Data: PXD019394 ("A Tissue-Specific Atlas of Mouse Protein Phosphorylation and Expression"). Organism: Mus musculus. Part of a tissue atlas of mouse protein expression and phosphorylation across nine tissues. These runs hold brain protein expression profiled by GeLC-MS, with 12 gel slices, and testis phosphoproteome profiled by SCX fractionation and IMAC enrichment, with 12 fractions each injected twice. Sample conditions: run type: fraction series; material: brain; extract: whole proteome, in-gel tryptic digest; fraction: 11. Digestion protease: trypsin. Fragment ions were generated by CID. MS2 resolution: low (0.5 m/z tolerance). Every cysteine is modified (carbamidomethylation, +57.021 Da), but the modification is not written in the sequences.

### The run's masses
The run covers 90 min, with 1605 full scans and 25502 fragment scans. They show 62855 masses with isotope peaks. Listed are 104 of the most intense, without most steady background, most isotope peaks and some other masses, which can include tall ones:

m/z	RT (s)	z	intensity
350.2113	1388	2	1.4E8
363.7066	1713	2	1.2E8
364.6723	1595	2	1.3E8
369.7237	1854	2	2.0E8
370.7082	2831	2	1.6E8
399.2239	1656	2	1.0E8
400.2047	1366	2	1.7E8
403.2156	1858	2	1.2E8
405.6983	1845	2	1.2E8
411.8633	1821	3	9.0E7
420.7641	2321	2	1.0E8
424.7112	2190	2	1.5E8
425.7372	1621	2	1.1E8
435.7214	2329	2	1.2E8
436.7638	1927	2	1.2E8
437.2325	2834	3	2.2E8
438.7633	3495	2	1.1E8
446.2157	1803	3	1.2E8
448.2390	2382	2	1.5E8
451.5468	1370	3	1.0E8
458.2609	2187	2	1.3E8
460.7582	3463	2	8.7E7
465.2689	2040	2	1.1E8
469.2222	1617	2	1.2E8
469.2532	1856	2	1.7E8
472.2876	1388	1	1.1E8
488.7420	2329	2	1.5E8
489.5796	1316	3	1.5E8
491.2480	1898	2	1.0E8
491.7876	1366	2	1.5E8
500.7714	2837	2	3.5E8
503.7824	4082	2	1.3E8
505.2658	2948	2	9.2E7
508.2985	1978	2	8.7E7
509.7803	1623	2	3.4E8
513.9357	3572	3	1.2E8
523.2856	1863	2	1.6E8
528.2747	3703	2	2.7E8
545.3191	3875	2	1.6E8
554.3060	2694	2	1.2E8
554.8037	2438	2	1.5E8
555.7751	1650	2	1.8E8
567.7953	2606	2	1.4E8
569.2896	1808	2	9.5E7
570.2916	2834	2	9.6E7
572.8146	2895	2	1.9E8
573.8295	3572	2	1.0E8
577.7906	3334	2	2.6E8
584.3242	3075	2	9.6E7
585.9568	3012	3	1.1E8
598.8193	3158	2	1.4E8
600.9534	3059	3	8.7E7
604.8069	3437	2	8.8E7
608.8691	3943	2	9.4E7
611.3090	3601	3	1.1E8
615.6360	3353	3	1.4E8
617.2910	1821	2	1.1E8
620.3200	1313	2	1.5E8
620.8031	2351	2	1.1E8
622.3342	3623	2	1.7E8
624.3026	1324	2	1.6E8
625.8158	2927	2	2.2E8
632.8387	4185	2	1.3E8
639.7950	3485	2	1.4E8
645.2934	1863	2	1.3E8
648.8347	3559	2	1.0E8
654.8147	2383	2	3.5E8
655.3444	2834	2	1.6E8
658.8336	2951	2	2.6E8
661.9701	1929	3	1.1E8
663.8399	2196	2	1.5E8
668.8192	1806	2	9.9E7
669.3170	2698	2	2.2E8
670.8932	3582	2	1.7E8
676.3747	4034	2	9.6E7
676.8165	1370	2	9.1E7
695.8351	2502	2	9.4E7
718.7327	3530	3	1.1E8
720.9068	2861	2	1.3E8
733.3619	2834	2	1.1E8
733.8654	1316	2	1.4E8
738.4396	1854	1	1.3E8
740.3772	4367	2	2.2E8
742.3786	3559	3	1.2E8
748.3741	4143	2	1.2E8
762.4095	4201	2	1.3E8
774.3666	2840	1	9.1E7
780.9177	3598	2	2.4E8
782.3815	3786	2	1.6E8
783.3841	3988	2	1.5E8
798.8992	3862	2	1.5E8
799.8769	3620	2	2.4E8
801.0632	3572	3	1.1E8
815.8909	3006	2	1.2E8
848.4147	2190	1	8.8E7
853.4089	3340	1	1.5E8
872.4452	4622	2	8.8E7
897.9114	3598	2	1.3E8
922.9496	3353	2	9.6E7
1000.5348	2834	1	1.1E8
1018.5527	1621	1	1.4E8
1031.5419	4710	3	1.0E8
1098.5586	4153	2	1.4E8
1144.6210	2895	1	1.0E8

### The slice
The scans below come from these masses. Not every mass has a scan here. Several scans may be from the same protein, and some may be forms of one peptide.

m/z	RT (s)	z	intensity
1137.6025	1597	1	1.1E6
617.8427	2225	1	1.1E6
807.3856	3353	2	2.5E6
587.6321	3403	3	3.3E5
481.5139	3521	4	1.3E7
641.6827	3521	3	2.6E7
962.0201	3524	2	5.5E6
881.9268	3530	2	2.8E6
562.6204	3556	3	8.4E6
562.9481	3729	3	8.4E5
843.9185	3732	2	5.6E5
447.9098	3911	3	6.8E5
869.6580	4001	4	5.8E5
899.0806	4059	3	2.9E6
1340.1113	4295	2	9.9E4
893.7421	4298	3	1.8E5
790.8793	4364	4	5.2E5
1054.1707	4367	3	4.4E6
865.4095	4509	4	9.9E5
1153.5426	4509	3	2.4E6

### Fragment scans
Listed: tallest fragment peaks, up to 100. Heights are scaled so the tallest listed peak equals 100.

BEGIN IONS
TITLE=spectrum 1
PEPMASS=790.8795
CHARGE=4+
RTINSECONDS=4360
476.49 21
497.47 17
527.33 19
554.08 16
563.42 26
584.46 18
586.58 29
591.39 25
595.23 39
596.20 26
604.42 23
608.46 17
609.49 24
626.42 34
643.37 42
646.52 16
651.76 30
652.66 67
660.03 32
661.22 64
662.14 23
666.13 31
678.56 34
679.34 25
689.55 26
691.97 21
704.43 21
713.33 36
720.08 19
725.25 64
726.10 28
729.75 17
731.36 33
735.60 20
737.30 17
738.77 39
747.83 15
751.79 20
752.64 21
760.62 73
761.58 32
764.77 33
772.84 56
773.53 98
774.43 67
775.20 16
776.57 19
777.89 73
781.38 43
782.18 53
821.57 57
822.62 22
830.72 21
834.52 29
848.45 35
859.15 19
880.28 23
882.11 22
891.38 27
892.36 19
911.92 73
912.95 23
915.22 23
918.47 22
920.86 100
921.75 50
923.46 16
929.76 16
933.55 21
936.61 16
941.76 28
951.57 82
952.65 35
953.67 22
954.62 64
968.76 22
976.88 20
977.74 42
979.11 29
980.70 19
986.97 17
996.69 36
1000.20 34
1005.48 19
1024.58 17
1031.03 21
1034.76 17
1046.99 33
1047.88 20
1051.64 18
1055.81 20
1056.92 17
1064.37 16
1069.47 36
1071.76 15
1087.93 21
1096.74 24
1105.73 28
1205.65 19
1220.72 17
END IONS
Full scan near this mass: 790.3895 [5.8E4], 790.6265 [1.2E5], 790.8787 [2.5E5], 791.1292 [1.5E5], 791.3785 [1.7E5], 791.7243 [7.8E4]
Ions assigned: 563.42 (y5) | 678.56 (y6) | 951.57 (y8) | 920.86 (y17(2+)) | 891.38 (b7) | 834.52 (b15(2+)) | 941.76 (b17(2+)) | 1005.48 (b18(2+)) | 1105.73 (b20(2+)) | 892.36 (b7 iso1) | 952.65 (y8 iso1)
Candidates:
1) GQ[+0.9840]FHEYQESTIGAAFLTQTVCLDDTTVK (outside chance)
2) GQFHEYQ[+0.9840]ESTIGAAFLTQTVCLDDTTVK (outside chance)
3) GQFHEYQESTIGAAFLTQ[+0.9840]TVCLDDTTVK (outside chance)
4) GQFHEYQESTIGAAFLTQTVCLDDTTVK with an M+1 precursor (outside chance)

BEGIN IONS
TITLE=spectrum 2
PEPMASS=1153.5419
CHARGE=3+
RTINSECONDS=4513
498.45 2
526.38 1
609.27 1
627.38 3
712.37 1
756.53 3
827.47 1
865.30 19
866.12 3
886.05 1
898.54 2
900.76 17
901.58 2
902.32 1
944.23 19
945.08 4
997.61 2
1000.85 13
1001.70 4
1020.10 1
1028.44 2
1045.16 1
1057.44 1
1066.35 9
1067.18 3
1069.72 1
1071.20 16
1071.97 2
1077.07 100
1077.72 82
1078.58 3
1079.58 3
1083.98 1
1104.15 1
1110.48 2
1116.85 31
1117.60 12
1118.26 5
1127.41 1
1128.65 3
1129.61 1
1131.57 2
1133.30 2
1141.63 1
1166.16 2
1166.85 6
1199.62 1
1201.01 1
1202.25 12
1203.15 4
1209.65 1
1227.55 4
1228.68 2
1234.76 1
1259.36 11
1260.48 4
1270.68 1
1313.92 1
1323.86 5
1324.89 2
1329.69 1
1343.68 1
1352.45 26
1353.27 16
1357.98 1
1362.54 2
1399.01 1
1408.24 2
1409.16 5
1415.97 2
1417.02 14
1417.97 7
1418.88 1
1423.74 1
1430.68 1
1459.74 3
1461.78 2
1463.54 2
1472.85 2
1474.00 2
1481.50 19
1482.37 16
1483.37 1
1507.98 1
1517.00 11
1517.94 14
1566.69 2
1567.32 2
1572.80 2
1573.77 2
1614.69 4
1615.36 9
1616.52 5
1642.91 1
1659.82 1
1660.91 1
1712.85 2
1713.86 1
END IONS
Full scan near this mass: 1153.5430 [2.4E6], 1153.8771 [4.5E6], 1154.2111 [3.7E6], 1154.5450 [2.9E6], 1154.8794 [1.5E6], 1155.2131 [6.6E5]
Ions assigned: 900.76 (y15(2+)) | 944.23 (y16(2+)) | 1000.85 (y17(2+)) | 1066.35 (y18(2+)) | 1116.85 (y19(2+)) | 1259.36 (y22(2+)) | 1323.86 (y23(2+)) | 1352.45 (y24(2+)) | 1417.02 (y25(2+)) | 1481.50 (y26(2+)) | 1517.00 (y27(2+)) | 1566.69 (y28(2+)) | 1077.07 (y29(3+)) | 627.38 (b6) | 756.53 (b7) | 1128.65 (b11) | 1227.55 (b12) | 1459.74 (b14) | 1071.20 (b21(2+)) | 1129.61 (b11 iso1) | 1228.68 (b12 iso1)
Candidates:
1) TEPVAEEGEDAVTMLSAPEALTEEEQEELRR (secure)

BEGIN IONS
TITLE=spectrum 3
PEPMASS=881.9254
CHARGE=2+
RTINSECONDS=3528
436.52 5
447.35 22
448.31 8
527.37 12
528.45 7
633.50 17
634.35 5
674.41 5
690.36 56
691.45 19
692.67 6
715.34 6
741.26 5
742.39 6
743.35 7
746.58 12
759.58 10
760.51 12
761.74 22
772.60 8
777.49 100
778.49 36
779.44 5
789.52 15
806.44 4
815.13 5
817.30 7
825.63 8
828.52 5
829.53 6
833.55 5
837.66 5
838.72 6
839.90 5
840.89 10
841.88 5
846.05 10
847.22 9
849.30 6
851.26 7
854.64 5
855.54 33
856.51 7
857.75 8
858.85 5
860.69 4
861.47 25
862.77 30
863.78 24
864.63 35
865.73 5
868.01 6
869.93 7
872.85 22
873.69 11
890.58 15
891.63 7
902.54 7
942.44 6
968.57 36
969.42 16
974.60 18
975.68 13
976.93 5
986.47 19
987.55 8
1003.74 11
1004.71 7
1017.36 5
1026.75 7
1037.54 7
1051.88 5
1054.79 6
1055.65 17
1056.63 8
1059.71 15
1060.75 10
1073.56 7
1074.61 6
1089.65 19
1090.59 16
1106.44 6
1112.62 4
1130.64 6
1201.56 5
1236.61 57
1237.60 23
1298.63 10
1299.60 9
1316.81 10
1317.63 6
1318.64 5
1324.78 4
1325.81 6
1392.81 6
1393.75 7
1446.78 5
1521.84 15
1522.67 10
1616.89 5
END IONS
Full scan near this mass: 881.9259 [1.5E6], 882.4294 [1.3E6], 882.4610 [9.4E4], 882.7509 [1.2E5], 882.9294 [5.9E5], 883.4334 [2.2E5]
Ions assigned: 746.58 (y7) | 861.47 (y8) | 974.60 (y9) | 1089.65 (y10) | 1236.61 (y11) | 1392.81 (y13) | 1521.84 (y14) | 761.74 (y14(2+)) | 825.63 (y15(2+)) | 527.37 (b5) | 674.41 (b6) | 789.52 (b7) | 902.54 (b8) | 1446.78 (b13) | 1616.89 (b15) | 772.60 (b7-17) | 872.85 (parent-18(2+)) | 975.68 (y9 iso1) | 1090.59 (y10 iso1) | 1237.60 (y11 iso1) | 1522.67 (y14 iso1)
Candidates:
1) IQEGVFDIN[+0.9840]NEAN[+0.9840]GIK (favoured)
2) IQEGVFDIN[+0.9840]N[+0.9840]EANGIK (outside chance)
3) IQEGVFDINN[+0.9840]EAN[+0.9840]GIK (outside chance)

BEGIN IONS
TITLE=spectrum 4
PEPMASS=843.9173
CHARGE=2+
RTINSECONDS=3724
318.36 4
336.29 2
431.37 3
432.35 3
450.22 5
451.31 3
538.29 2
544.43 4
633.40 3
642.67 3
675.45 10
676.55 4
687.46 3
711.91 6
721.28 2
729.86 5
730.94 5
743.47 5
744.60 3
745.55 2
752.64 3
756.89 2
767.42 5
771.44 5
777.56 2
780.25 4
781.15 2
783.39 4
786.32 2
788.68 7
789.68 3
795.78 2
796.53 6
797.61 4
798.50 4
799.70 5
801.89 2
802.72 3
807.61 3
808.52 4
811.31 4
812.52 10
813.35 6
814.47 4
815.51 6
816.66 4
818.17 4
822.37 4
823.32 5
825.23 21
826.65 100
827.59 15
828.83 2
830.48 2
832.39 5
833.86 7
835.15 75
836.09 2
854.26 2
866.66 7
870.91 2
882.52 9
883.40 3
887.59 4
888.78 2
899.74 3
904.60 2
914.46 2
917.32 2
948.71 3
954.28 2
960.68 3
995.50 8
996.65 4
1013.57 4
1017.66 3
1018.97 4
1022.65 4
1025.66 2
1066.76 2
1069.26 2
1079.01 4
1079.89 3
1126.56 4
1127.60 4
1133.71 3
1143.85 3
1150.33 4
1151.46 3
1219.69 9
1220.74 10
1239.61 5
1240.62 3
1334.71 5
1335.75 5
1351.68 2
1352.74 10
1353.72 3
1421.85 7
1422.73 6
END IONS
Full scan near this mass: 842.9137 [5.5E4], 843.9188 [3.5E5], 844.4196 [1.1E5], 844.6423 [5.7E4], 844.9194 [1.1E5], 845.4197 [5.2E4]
Ions assigned: 318.36 (y3) | 431.37 (y4) | 544.43 (y5) | 675.45 (y6) | 788.68 (y7) | 887.59 (y8) | 1219.69 (y11) | 1334.71 (y12) | 1421.85 (y13) | 336.29 (b3-17) | 538.29 (b5-17) | 783.39 (b7-17) | 882.52 (b8-17) | 995.50 (b9-17) | 1126.56 (b10-17) | 1239.61 (b11-17) | 1351.68 (b12-18) | 1352.74 (b12-17) | 835.15 (parent-18(2+)) | 676.55 (y6 iso1) | 789.68 (y7 iso1) | 883.40 (b8-17 iso1) | 888.78 (y8 iso1) | 996.65 (b9-17 iso1) | 1240.62 (b11-17 iso1) | 1335.75 (y12 iso1) | 1353.72 (b12-17 iso1) | 1422.73 (y13 iso1)
Candidates:
1) QHSN[+0.9840]SNMVIMLIGNK (probable)
2) QHSNSN[+0.9840]MVIMLIGNK (outside chance)

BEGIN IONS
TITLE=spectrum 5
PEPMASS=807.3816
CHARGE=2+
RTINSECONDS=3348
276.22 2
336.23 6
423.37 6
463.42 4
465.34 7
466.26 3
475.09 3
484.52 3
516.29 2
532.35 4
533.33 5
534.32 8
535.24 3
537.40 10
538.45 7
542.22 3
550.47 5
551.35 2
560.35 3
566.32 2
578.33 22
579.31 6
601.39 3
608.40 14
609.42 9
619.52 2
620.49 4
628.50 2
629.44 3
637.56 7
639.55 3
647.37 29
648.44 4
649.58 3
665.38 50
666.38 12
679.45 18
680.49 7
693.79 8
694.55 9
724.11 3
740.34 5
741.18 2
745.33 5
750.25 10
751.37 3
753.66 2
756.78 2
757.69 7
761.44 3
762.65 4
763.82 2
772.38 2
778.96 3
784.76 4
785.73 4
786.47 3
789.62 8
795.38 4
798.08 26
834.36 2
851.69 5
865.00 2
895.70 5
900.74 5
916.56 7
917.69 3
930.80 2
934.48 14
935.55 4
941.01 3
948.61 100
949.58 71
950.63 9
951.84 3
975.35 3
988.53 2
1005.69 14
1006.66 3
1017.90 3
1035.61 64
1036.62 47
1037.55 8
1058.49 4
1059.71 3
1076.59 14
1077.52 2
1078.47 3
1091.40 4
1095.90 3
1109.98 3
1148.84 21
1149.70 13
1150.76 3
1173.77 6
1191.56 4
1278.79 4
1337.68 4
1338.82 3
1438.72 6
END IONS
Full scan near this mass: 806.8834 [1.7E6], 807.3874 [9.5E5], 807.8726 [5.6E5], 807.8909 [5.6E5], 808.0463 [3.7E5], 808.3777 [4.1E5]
Ions assigned: 276.22 (y2) | 423.37 (y3) | 537.40 (y4) | 608.40 (y5) | 679.45 (y6) | 948.61 (y9) | 1035.61 (y10) | 1148.84 (y11) | 336.23 (b3) | 465.34 (b4) | 578.33 (b5) | 665.38 (b6) | 934.48 (b9) | 1005.69 (b10) | 1076.59 (b11) | 1337.68 (b13) | 1438.72 (b14) | 560.35 (b5-18) | 647.37 (b6-18) | 745.33 (b7-17) | 916.56 (b9-18) | 988.53 (b10-17) | 1058.49 (b11-18) | 798.08 (parent-18(2+)) | 466.26 (b4 iso1) | 579.31 (b5 iso1) | 666.38 (b6 iso1) | 680.49 (y6 iso1) | 917.69 (b9-18 iso1) | 935.55 (b9 iso1) | 949.58 (y9 iso1) | 1006.66 (b10 iso1) | 1036.62 (y10 iso1) | 1077.52 (b11 iso1) | 1149.70 (y11 iso1) | 1338.82 (b13 iso1)
Candidates:
1) N[+0.9840]GYELSPTAAANFTR with an M+1 precursor (probable)

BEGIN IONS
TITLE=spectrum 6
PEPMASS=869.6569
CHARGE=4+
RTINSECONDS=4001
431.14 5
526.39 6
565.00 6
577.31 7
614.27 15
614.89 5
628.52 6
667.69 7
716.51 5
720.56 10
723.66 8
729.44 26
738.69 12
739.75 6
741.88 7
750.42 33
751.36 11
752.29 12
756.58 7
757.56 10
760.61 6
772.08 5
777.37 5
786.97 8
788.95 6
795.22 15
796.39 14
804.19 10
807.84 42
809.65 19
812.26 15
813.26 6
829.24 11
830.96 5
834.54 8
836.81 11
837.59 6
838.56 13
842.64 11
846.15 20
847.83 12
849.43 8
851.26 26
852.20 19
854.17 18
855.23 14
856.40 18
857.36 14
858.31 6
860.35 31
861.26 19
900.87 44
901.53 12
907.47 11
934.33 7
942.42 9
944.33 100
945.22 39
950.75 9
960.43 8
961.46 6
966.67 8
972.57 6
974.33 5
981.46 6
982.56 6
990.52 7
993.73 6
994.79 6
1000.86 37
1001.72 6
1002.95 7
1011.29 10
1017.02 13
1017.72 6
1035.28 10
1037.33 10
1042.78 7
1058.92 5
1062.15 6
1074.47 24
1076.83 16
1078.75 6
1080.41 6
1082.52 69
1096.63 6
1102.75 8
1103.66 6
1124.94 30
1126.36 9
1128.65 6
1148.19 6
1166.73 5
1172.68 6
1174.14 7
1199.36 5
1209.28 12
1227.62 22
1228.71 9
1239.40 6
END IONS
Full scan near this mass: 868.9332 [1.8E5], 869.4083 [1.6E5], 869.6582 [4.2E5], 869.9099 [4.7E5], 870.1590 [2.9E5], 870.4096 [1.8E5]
Compared with scan 2, the neutral mass is about 16.99 Da heavier. The peaks in common include scan 2's b12, y15(2+), y16(2+) and y17(2+). Shifted by that mass, divided by the ion's charge: scan 2's y18(2+) to 1074.47, y19(2+) to 1124.94, y29(3+) to 1082.52.
Ions assigned: 960.43 (y7) | 900.87 (y15(2+)) | 944.33 (y16(2+)) | 1000.86 (y17(2+)) | 1074.47 (y18(2+)) | 1124.94 (y19(2+)) | 750.42 (y19(3+)) | 950.75 (y25(3+)) | 1082.52 (y29(3+)) | 942.42 (b9) | 1227.62 (b12) | 838.56 (b16(2+)) | 795.22 (b15(2+) or b8-18) | 961.46 (y7 iso1) | 1228.71 (b12 iso1)
Candidates:
1) TEPVAEEGEDAVTM[+15.9949]LSAPEALTEEEQ[+0.9840]EELRR (favoured)
2) TEPVAEEGEDAVTM[+15.9949]LSAPEALTEEEQEELRR with an M+1 precursor (outside chance)

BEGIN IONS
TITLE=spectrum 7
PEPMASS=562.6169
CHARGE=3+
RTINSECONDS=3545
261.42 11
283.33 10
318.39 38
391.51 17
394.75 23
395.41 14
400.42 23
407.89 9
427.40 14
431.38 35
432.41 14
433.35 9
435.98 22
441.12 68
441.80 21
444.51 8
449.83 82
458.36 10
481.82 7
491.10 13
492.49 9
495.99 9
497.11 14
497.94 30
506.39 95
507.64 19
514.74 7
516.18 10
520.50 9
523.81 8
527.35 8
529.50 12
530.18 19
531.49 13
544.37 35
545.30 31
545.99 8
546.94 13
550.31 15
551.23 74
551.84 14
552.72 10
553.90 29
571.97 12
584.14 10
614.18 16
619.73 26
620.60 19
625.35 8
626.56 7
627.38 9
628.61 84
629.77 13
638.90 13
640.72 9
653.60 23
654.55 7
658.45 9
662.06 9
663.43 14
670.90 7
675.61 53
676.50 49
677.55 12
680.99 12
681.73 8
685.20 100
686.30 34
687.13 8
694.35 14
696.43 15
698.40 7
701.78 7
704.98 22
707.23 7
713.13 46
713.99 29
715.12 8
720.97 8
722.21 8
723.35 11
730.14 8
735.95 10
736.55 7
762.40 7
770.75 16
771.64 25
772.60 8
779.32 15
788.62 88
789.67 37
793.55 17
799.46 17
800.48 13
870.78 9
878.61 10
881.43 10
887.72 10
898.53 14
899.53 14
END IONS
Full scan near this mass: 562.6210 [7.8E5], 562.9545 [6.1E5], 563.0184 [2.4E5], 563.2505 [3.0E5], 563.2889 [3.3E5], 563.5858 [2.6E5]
Against scan 4, this peptide measures about 0.99 Da lighter. Recurring here: that scan's y3, y4, y5, y6, y7 and y8.
Ions assigned: 261.42 (y2) | 318.39 (y3) | 431.38 (y4) | 544.37 (y5) | 675.61 (y6) | 788.62 (y7) | 887.72 (y8) | 444.51 (y8(2+)) | 799.46 (b7) | 400.42 (b7(2+)) | 898.53 (b8) | 449.83 (b8(2+)) | 506.39 (b9(2+)) | 571.97 (b10(2+)) | 628.61 (b11(2+)) | 685.20 (b12(2+)) | 770.75 (b14(2+) or y14-18(2+)) | 432.41 (y4 iso1) | 789.67 (y7 iso1)
Candidates:
1) QHSNSNMVIMLIGNK (probable)

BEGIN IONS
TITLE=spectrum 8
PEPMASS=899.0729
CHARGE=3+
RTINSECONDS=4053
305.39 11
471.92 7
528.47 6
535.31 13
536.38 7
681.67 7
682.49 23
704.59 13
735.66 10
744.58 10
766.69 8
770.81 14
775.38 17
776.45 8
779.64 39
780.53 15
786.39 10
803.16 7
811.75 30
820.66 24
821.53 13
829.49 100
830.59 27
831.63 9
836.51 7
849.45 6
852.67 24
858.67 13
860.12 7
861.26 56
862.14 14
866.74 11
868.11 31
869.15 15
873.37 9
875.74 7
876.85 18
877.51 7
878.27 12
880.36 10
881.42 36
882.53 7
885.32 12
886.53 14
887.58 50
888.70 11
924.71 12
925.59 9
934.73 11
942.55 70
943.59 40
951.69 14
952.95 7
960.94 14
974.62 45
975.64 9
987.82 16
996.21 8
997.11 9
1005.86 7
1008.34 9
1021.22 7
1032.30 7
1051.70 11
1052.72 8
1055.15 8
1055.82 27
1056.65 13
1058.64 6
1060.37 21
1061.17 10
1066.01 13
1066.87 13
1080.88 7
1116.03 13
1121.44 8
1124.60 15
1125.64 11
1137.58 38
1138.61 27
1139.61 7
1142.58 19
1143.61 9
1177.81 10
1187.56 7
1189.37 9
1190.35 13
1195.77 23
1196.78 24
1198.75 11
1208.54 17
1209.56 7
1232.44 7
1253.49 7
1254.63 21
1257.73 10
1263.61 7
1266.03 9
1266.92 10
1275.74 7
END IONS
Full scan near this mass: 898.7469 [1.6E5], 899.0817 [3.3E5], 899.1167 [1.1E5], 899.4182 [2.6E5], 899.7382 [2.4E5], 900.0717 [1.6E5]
Ions assigned: 305.39 (y3) | 535.31 (y5) | 682.49 (y6) | 829.49 (y7) | 942.55 (y8) | 471.92 (y8(2+)) | 1055.82 (y9) | 528.47 (y9(2+)) | 1142.58 (y10) | 1257.73 (y11) | 744.58 (y13(2+)) | 779.64 (y14(2+)) | 861.26 (y15(2+)) | 960.94 (y17(2+)) | 1198.75 (y21(2+)) | 704.59 (b6) | 775.38 (b7) | 974.62 (b9) | 1137.58 (b10) | 1208.54 (b11) | 877.51 (b16(2+)) | 886.53 (b8-17) | 776.45 (b7 iso1) | 830.59 (y7 iso1) | 943.59 (y8 iso1) | 975.64 (b9 iso1) | 1056.65 (y9 iso1) | 1138.61 (b10 iso1) | 1143.61 (y10 iso1) | 1209.56 (b11 iso1)
Candidates:
1) AVEFQEAQAYADDN[+0.9840]SLLFM[+15.9949]ETSAK (probable)

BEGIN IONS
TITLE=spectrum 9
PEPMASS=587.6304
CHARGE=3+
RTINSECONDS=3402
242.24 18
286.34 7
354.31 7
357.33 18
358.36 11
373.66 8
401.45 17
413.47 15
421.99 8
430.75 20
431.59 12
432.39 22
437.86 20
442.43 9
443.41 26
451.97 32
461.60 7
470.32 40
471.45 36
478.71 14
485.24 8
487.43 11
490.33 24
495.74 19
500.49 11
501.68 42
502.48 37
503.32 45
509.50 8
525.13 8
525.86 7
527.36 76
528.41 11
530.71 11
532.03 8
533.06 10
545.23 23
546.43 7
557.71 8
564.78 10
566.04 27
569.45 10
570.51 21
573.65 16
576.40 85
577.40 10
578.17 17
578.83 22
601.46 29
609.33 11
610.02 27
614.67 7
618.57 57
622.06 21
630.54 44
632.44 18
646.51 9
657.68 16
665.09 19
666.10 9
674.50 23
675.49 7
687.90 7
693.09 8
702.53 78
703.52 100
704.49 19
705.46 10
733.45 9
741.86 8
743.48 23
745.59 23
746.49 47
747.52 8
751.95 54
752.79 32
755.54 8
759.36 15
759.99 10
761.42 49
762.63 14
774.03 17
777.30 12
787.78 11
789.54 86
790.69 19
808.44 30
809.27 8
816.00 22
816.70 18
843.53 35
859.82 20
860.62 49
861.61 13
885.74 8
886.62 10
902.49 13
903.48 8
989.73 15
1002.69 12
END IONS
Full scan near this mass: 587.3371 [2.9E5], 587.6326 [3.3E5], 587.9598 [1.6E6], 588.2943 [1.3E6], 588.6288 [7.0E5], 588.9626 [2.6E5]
Ions assigned: 745.59 (y7) | 242.24 (b2) | 527.36 (b5) | 674.50 (b6) | 789.54 (b7) | 902.49 (b8) | 451.97 (b8(2+)) | 566.04 (b10(2+)) | 630.54 (b11(2+)) | 354.31 (b3-17) | 528.41 (b5 iso1) | 675.49 (b6 iso1) | 790.69 (b7 iso1) | 903.48 (b8 iso1)
Candidates:
1) IQEGVFDINNEANGIK (probable)

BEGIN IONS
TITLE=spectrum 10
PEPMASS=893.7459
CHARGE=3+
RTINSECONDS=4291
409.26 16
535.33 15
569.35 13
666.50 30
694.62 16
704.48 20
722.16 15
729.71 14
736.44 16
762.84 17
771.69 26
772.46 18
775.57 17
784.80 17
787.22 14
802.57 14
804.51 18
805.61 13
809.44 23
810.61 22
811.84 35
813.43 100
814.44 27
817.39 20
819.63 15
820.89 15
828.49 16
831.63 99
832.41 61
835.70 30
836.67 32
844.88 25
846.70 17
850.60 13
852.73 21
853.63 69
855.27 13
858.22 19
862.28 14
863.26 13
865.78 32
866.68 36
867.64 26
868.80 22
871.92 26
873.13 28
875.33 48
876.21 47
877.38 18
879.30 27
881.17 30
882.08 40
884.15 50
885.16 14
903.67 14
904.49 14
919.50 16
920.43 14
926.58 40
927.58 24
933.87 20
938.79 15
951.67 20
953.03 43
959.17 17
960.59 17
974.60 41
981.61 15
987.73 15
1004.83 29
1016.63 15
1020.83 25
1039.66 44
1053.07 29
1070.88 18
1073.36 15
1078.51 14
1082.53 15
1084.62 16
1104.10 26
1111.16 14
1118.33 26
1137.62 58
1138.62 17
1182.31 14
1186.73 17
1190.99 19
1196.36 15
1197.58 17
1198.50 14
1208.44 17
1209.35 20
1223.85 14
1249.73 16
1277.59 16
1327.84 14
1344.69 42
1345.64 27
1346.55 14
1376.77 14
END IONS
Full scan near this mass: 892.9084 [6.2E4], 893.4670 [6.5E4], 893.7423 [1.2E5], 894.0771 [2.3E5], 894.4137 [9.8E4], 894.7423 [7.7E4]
Relative to scan 8, the neutral mass is about 15.98 Da lighter. Shared peaks include that scan's b6, b9 and y5. Shifted by that mass, divided by the ion's charge: that scan's y6 to 666.50, y7 to 813.43, y8 to 926.58, y9 to 1039.66, y13(2+) to 736.44.
Ions assigned: 535.33 (y5) | 666.50 (y6) | 813.43 (y7) | 926.58 (y8) | 1039.66 (y9) | 736.44 (y13(2+)) | 853.63 (y15(2+)) | 953.03 (y17(2+)) | 1053.07 (y19(2+)) | 704.48 (b6) | 974.60 (b9) | 820.89 (b15(2+)) | 1073.36 (b19(2+)) | 811.84 (b15-18(2+)) | 1137.62 (b10 or b20(2+)) | 814.44 (y7 iso1) | 927.58 (y8 iso1)
Candidates:
1) AVEFQEAQAYADDN[+0.9840]SLLFMETSAK (probable)

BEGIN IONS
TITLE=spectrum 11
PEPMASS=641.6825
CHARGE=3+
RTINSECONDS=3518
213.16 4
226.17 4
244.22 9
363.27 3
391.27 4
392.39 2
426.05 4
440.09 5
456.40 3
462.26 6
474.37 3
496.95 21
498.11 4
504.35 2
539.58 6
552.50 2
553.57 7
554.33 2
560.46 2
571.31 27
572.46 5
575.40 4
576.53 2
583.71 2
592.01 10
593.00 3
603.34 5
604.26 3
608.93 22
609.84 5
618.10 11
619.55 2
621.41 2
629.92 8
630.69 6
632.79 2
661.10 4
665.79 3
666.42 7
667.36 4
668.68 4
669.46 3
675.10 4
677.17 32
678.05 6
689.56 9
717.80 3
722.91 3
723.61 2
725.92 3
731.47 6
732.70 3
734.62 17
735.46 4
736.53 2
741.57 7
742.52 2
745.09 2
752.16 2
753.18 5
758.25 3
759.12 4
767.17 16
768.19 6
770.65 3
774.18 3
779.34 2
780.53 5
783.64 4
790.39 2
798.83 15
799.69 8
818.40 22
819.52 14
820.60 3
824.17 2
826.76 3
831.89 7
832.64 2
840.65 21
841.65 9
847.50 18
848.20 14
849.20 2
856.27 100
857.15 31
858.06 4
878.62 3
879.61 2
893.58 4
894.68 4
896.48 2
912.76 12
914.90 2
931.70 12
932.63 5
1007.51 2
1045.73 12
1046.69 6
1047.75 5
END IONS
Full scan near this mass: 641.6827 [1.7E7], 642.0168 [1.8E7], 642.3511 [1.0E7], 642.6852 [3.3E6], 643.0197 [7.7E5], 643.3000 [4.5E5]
Ions assigned: 244.22 (y2) | 575.40 (y5) | 689.56 (y6) | 931.70 (y8) | 1045.73 (y9) | 592.01 (y10(2+)) | 677.17 (y12(2+)) | 734.62 (y13(2+)) | 798.83 (y14(2+)) | 856.27 (y15(2+)) | 912.76 (y16(2+)) | 456.40 (b4) | 741.57 (b7) | 878.62 (b8) | 496.95 (b9(2+)) | 618.10 (b11(2+)) | 767.17 (b14(2+)) | 840.65 (b15(2+)) | 571.31 (b5 or y15(3+)) | 608.93 (b11-18(2+) or y16(3+)) | 742.52 (b7 iso1) | 879.61 (b8 iso1) | 932.63 (y8 iso1) | 1046.69 (y9 iso1)
Candidates:
1) VIDKDGIHNLENIAFPK (secure)

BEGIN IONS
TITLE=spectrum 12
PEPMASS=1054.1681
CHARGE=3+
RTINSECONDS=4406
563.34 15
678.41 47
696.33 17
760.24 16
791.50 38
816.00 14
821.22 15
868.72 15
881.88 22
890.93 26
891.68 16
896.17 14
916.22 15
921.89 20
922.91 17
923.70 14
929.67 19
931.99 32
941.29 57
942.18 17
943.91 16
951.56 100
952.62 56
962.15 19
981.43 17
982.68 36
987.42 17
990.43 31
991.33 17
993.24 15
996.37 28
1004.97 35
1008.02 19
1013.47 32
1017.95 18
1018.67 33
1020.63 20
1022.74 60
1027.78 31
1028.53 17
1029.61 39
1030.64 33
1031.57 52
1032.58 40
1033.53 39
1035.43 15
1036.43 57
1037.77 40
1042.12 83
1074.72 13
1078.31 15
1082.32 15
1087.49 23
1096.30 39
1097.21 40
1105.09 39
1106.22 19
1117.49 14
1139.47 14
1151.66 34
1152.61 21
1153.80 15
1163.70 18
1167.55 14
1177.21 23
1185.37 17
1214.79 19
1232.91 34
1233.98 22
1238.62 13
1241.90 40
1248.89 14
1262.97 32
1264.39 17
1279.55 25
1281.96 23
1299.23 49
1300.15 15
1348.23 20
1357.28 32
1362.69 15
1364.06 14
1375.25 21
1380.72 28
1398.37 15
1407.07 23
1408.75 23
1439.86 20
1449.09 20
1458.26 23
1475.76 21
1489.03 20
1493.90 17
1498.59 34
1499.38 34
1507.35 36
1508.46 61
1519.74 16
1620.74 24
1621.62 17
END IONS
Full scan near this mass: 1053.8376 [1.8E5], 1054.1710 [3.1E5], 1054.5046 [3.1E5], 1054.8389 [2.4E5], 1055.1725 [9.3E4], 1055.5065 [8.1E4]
Ions assigned: 563.34 (y5) | 678.41 (y6) | 791.50 (y7) | 951.56 (y8) | 1151.66 (y10) | 1279.55 (y11) | 1380.72 (y12) | 1493.90 (y13) | 821.22 (y14(2+)) | 1027.78 (y19(2+)) | 1519.74 (b14) | 941.29 (b17(2+)) | 1004.97 (b18(2+)) | 1105.09 (b20(2+)) | 1185.37 (b21(2+)) | 1241.90 (b22(2+)) | 1299.23 (b23(2+)) | 1507.35 (b27(2+)) | 1362.69 (y12-18) | 1475.76 (y13-18) | 1398.37 (b25-18(2+)) | 952.62 (y8 iso1) | 1152.61 (y10 iso1)
Candidates:
1) GQFHEYQESTIGAAFLTQTVCLDDTTVK with an M+1 precursor (probable)

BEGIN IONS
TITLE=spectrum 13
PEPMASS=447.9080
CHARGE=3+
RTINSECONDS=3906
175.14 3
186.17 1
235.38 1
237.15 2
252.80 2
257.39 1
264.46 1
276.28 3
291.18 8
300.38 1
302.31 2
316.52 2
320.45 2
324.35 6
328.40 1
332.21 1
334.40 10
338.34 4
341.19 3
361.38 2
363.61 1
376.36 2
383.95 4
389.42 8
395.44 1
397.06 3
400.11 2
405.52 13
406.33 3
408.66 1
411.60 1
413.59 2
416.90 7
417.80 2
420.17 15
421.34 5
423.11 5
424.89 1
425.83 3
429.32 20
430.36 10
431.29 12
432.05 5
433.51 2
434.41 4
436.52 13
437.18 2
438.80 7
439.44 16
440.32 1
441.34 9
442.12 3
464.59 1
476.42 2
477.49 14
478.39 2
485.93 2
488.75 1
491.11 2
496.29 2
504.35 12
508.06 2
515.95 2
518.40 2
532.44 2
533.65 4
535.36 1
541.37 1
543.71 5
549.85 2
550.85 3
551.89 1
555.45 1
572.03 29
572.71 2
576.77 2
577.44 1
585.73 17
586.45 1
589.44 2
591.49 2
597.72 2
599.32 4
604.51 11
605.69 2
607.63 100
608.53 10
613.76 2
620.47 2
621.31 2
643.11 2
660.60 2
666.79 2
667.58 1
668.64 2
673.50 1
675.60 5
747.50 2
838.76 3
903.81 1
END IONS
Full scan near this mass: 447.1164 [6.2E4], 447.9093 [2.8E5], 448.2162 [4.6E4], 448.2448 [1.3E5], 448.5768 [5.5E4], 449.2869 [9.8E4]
Ions assigned: no assignments
Candidates: not identified

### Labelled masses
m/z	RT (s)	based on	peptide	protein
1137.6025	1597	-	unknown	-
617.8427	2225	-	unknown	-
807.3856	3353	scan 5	N[+0.9840]GYELSPTAAANFTR with an M+1 precursor	Psmb2
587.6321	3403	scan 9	IQEGVFDINNEANGIK	Rab2a
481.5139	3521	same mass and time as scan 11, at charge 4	VIDKDGIHNLENIAFPK	Psmb2
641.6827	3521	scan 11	VIDKDGIHNLENIAFPK	Psmb2
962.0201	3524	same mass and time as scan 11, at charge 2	VIDKDGIHNLENIAFPK	Psmb2
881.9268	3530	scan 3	IQEGVFDIN[+0.9840]NEAN[+0.9840]GIK (site uncertain)	Rab2a
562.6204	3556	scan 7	QHSNSNMVIMLIGNK	Rab2a
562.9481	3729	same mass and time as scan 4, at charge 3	QHSN[+0.9840]SNMVIMLIGNK (site uncertain)	Rab2a
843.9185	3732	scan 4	QHSN[+0.9840]SNMVIMLIGNK (site uncertain)	Rab2a
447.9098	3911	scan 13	unknown	-
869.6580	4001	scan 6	TEPVAEEGEDAVTM[+15.9949]LSAPEALTEEEQ[+0.9840]EELRR (uncertain)	Tpd52
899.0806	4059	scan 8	AVEFQEAQAYADDN[+0.9840]SLLFM[+15.9949]ETSAK	Rab5c
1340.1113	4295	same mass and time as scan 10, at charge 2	AVEFQEAQAYADDN[+0.9840]SLLFMETSAK	Rab5c
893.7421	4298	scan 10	AVEFQEAQAYADDN[+0.9840]SLLFMETSAK	Rab5c
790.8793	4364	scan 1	GQ[+0.9840]FHEYQESTIGAAFLTQTVCLDDTTVK (modification uncertain)	Rab5c
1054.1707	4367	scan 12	GQFHEYQESTIGAAFLTQTVCLDDTTVK with an M+1 precursor	Rab5c
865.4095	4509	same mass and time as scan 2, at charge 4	TEPVAEEGEDAVTMLSAPEALTEEEQEELRR	Tpd52
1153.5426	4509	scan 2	TEPVAEEGEDAVTMLSAPEALTEEEQEELRR	Tpd52

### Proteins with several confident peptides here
- Scans 1, 8, 10 and 12: 2 peptides of Ras-related protein Rab-5C (Rab5c, P35278). These scans cover residues 44-71 and 143-166 of its 216 residues.
- Scans 3, 4, 7 and 9: 2 peptides of Ras-related protein Rab-2A (Rab2a, P53994). These scans cover residues 106-120 and 171-186 of its 212 residues.
- Scans 5 and 11: 2 peptides of Proteasome subunit beta type-2 (Psmb2, Q9R1P3). These scans cover residues 71-85 and 182-198 of its 201 residues.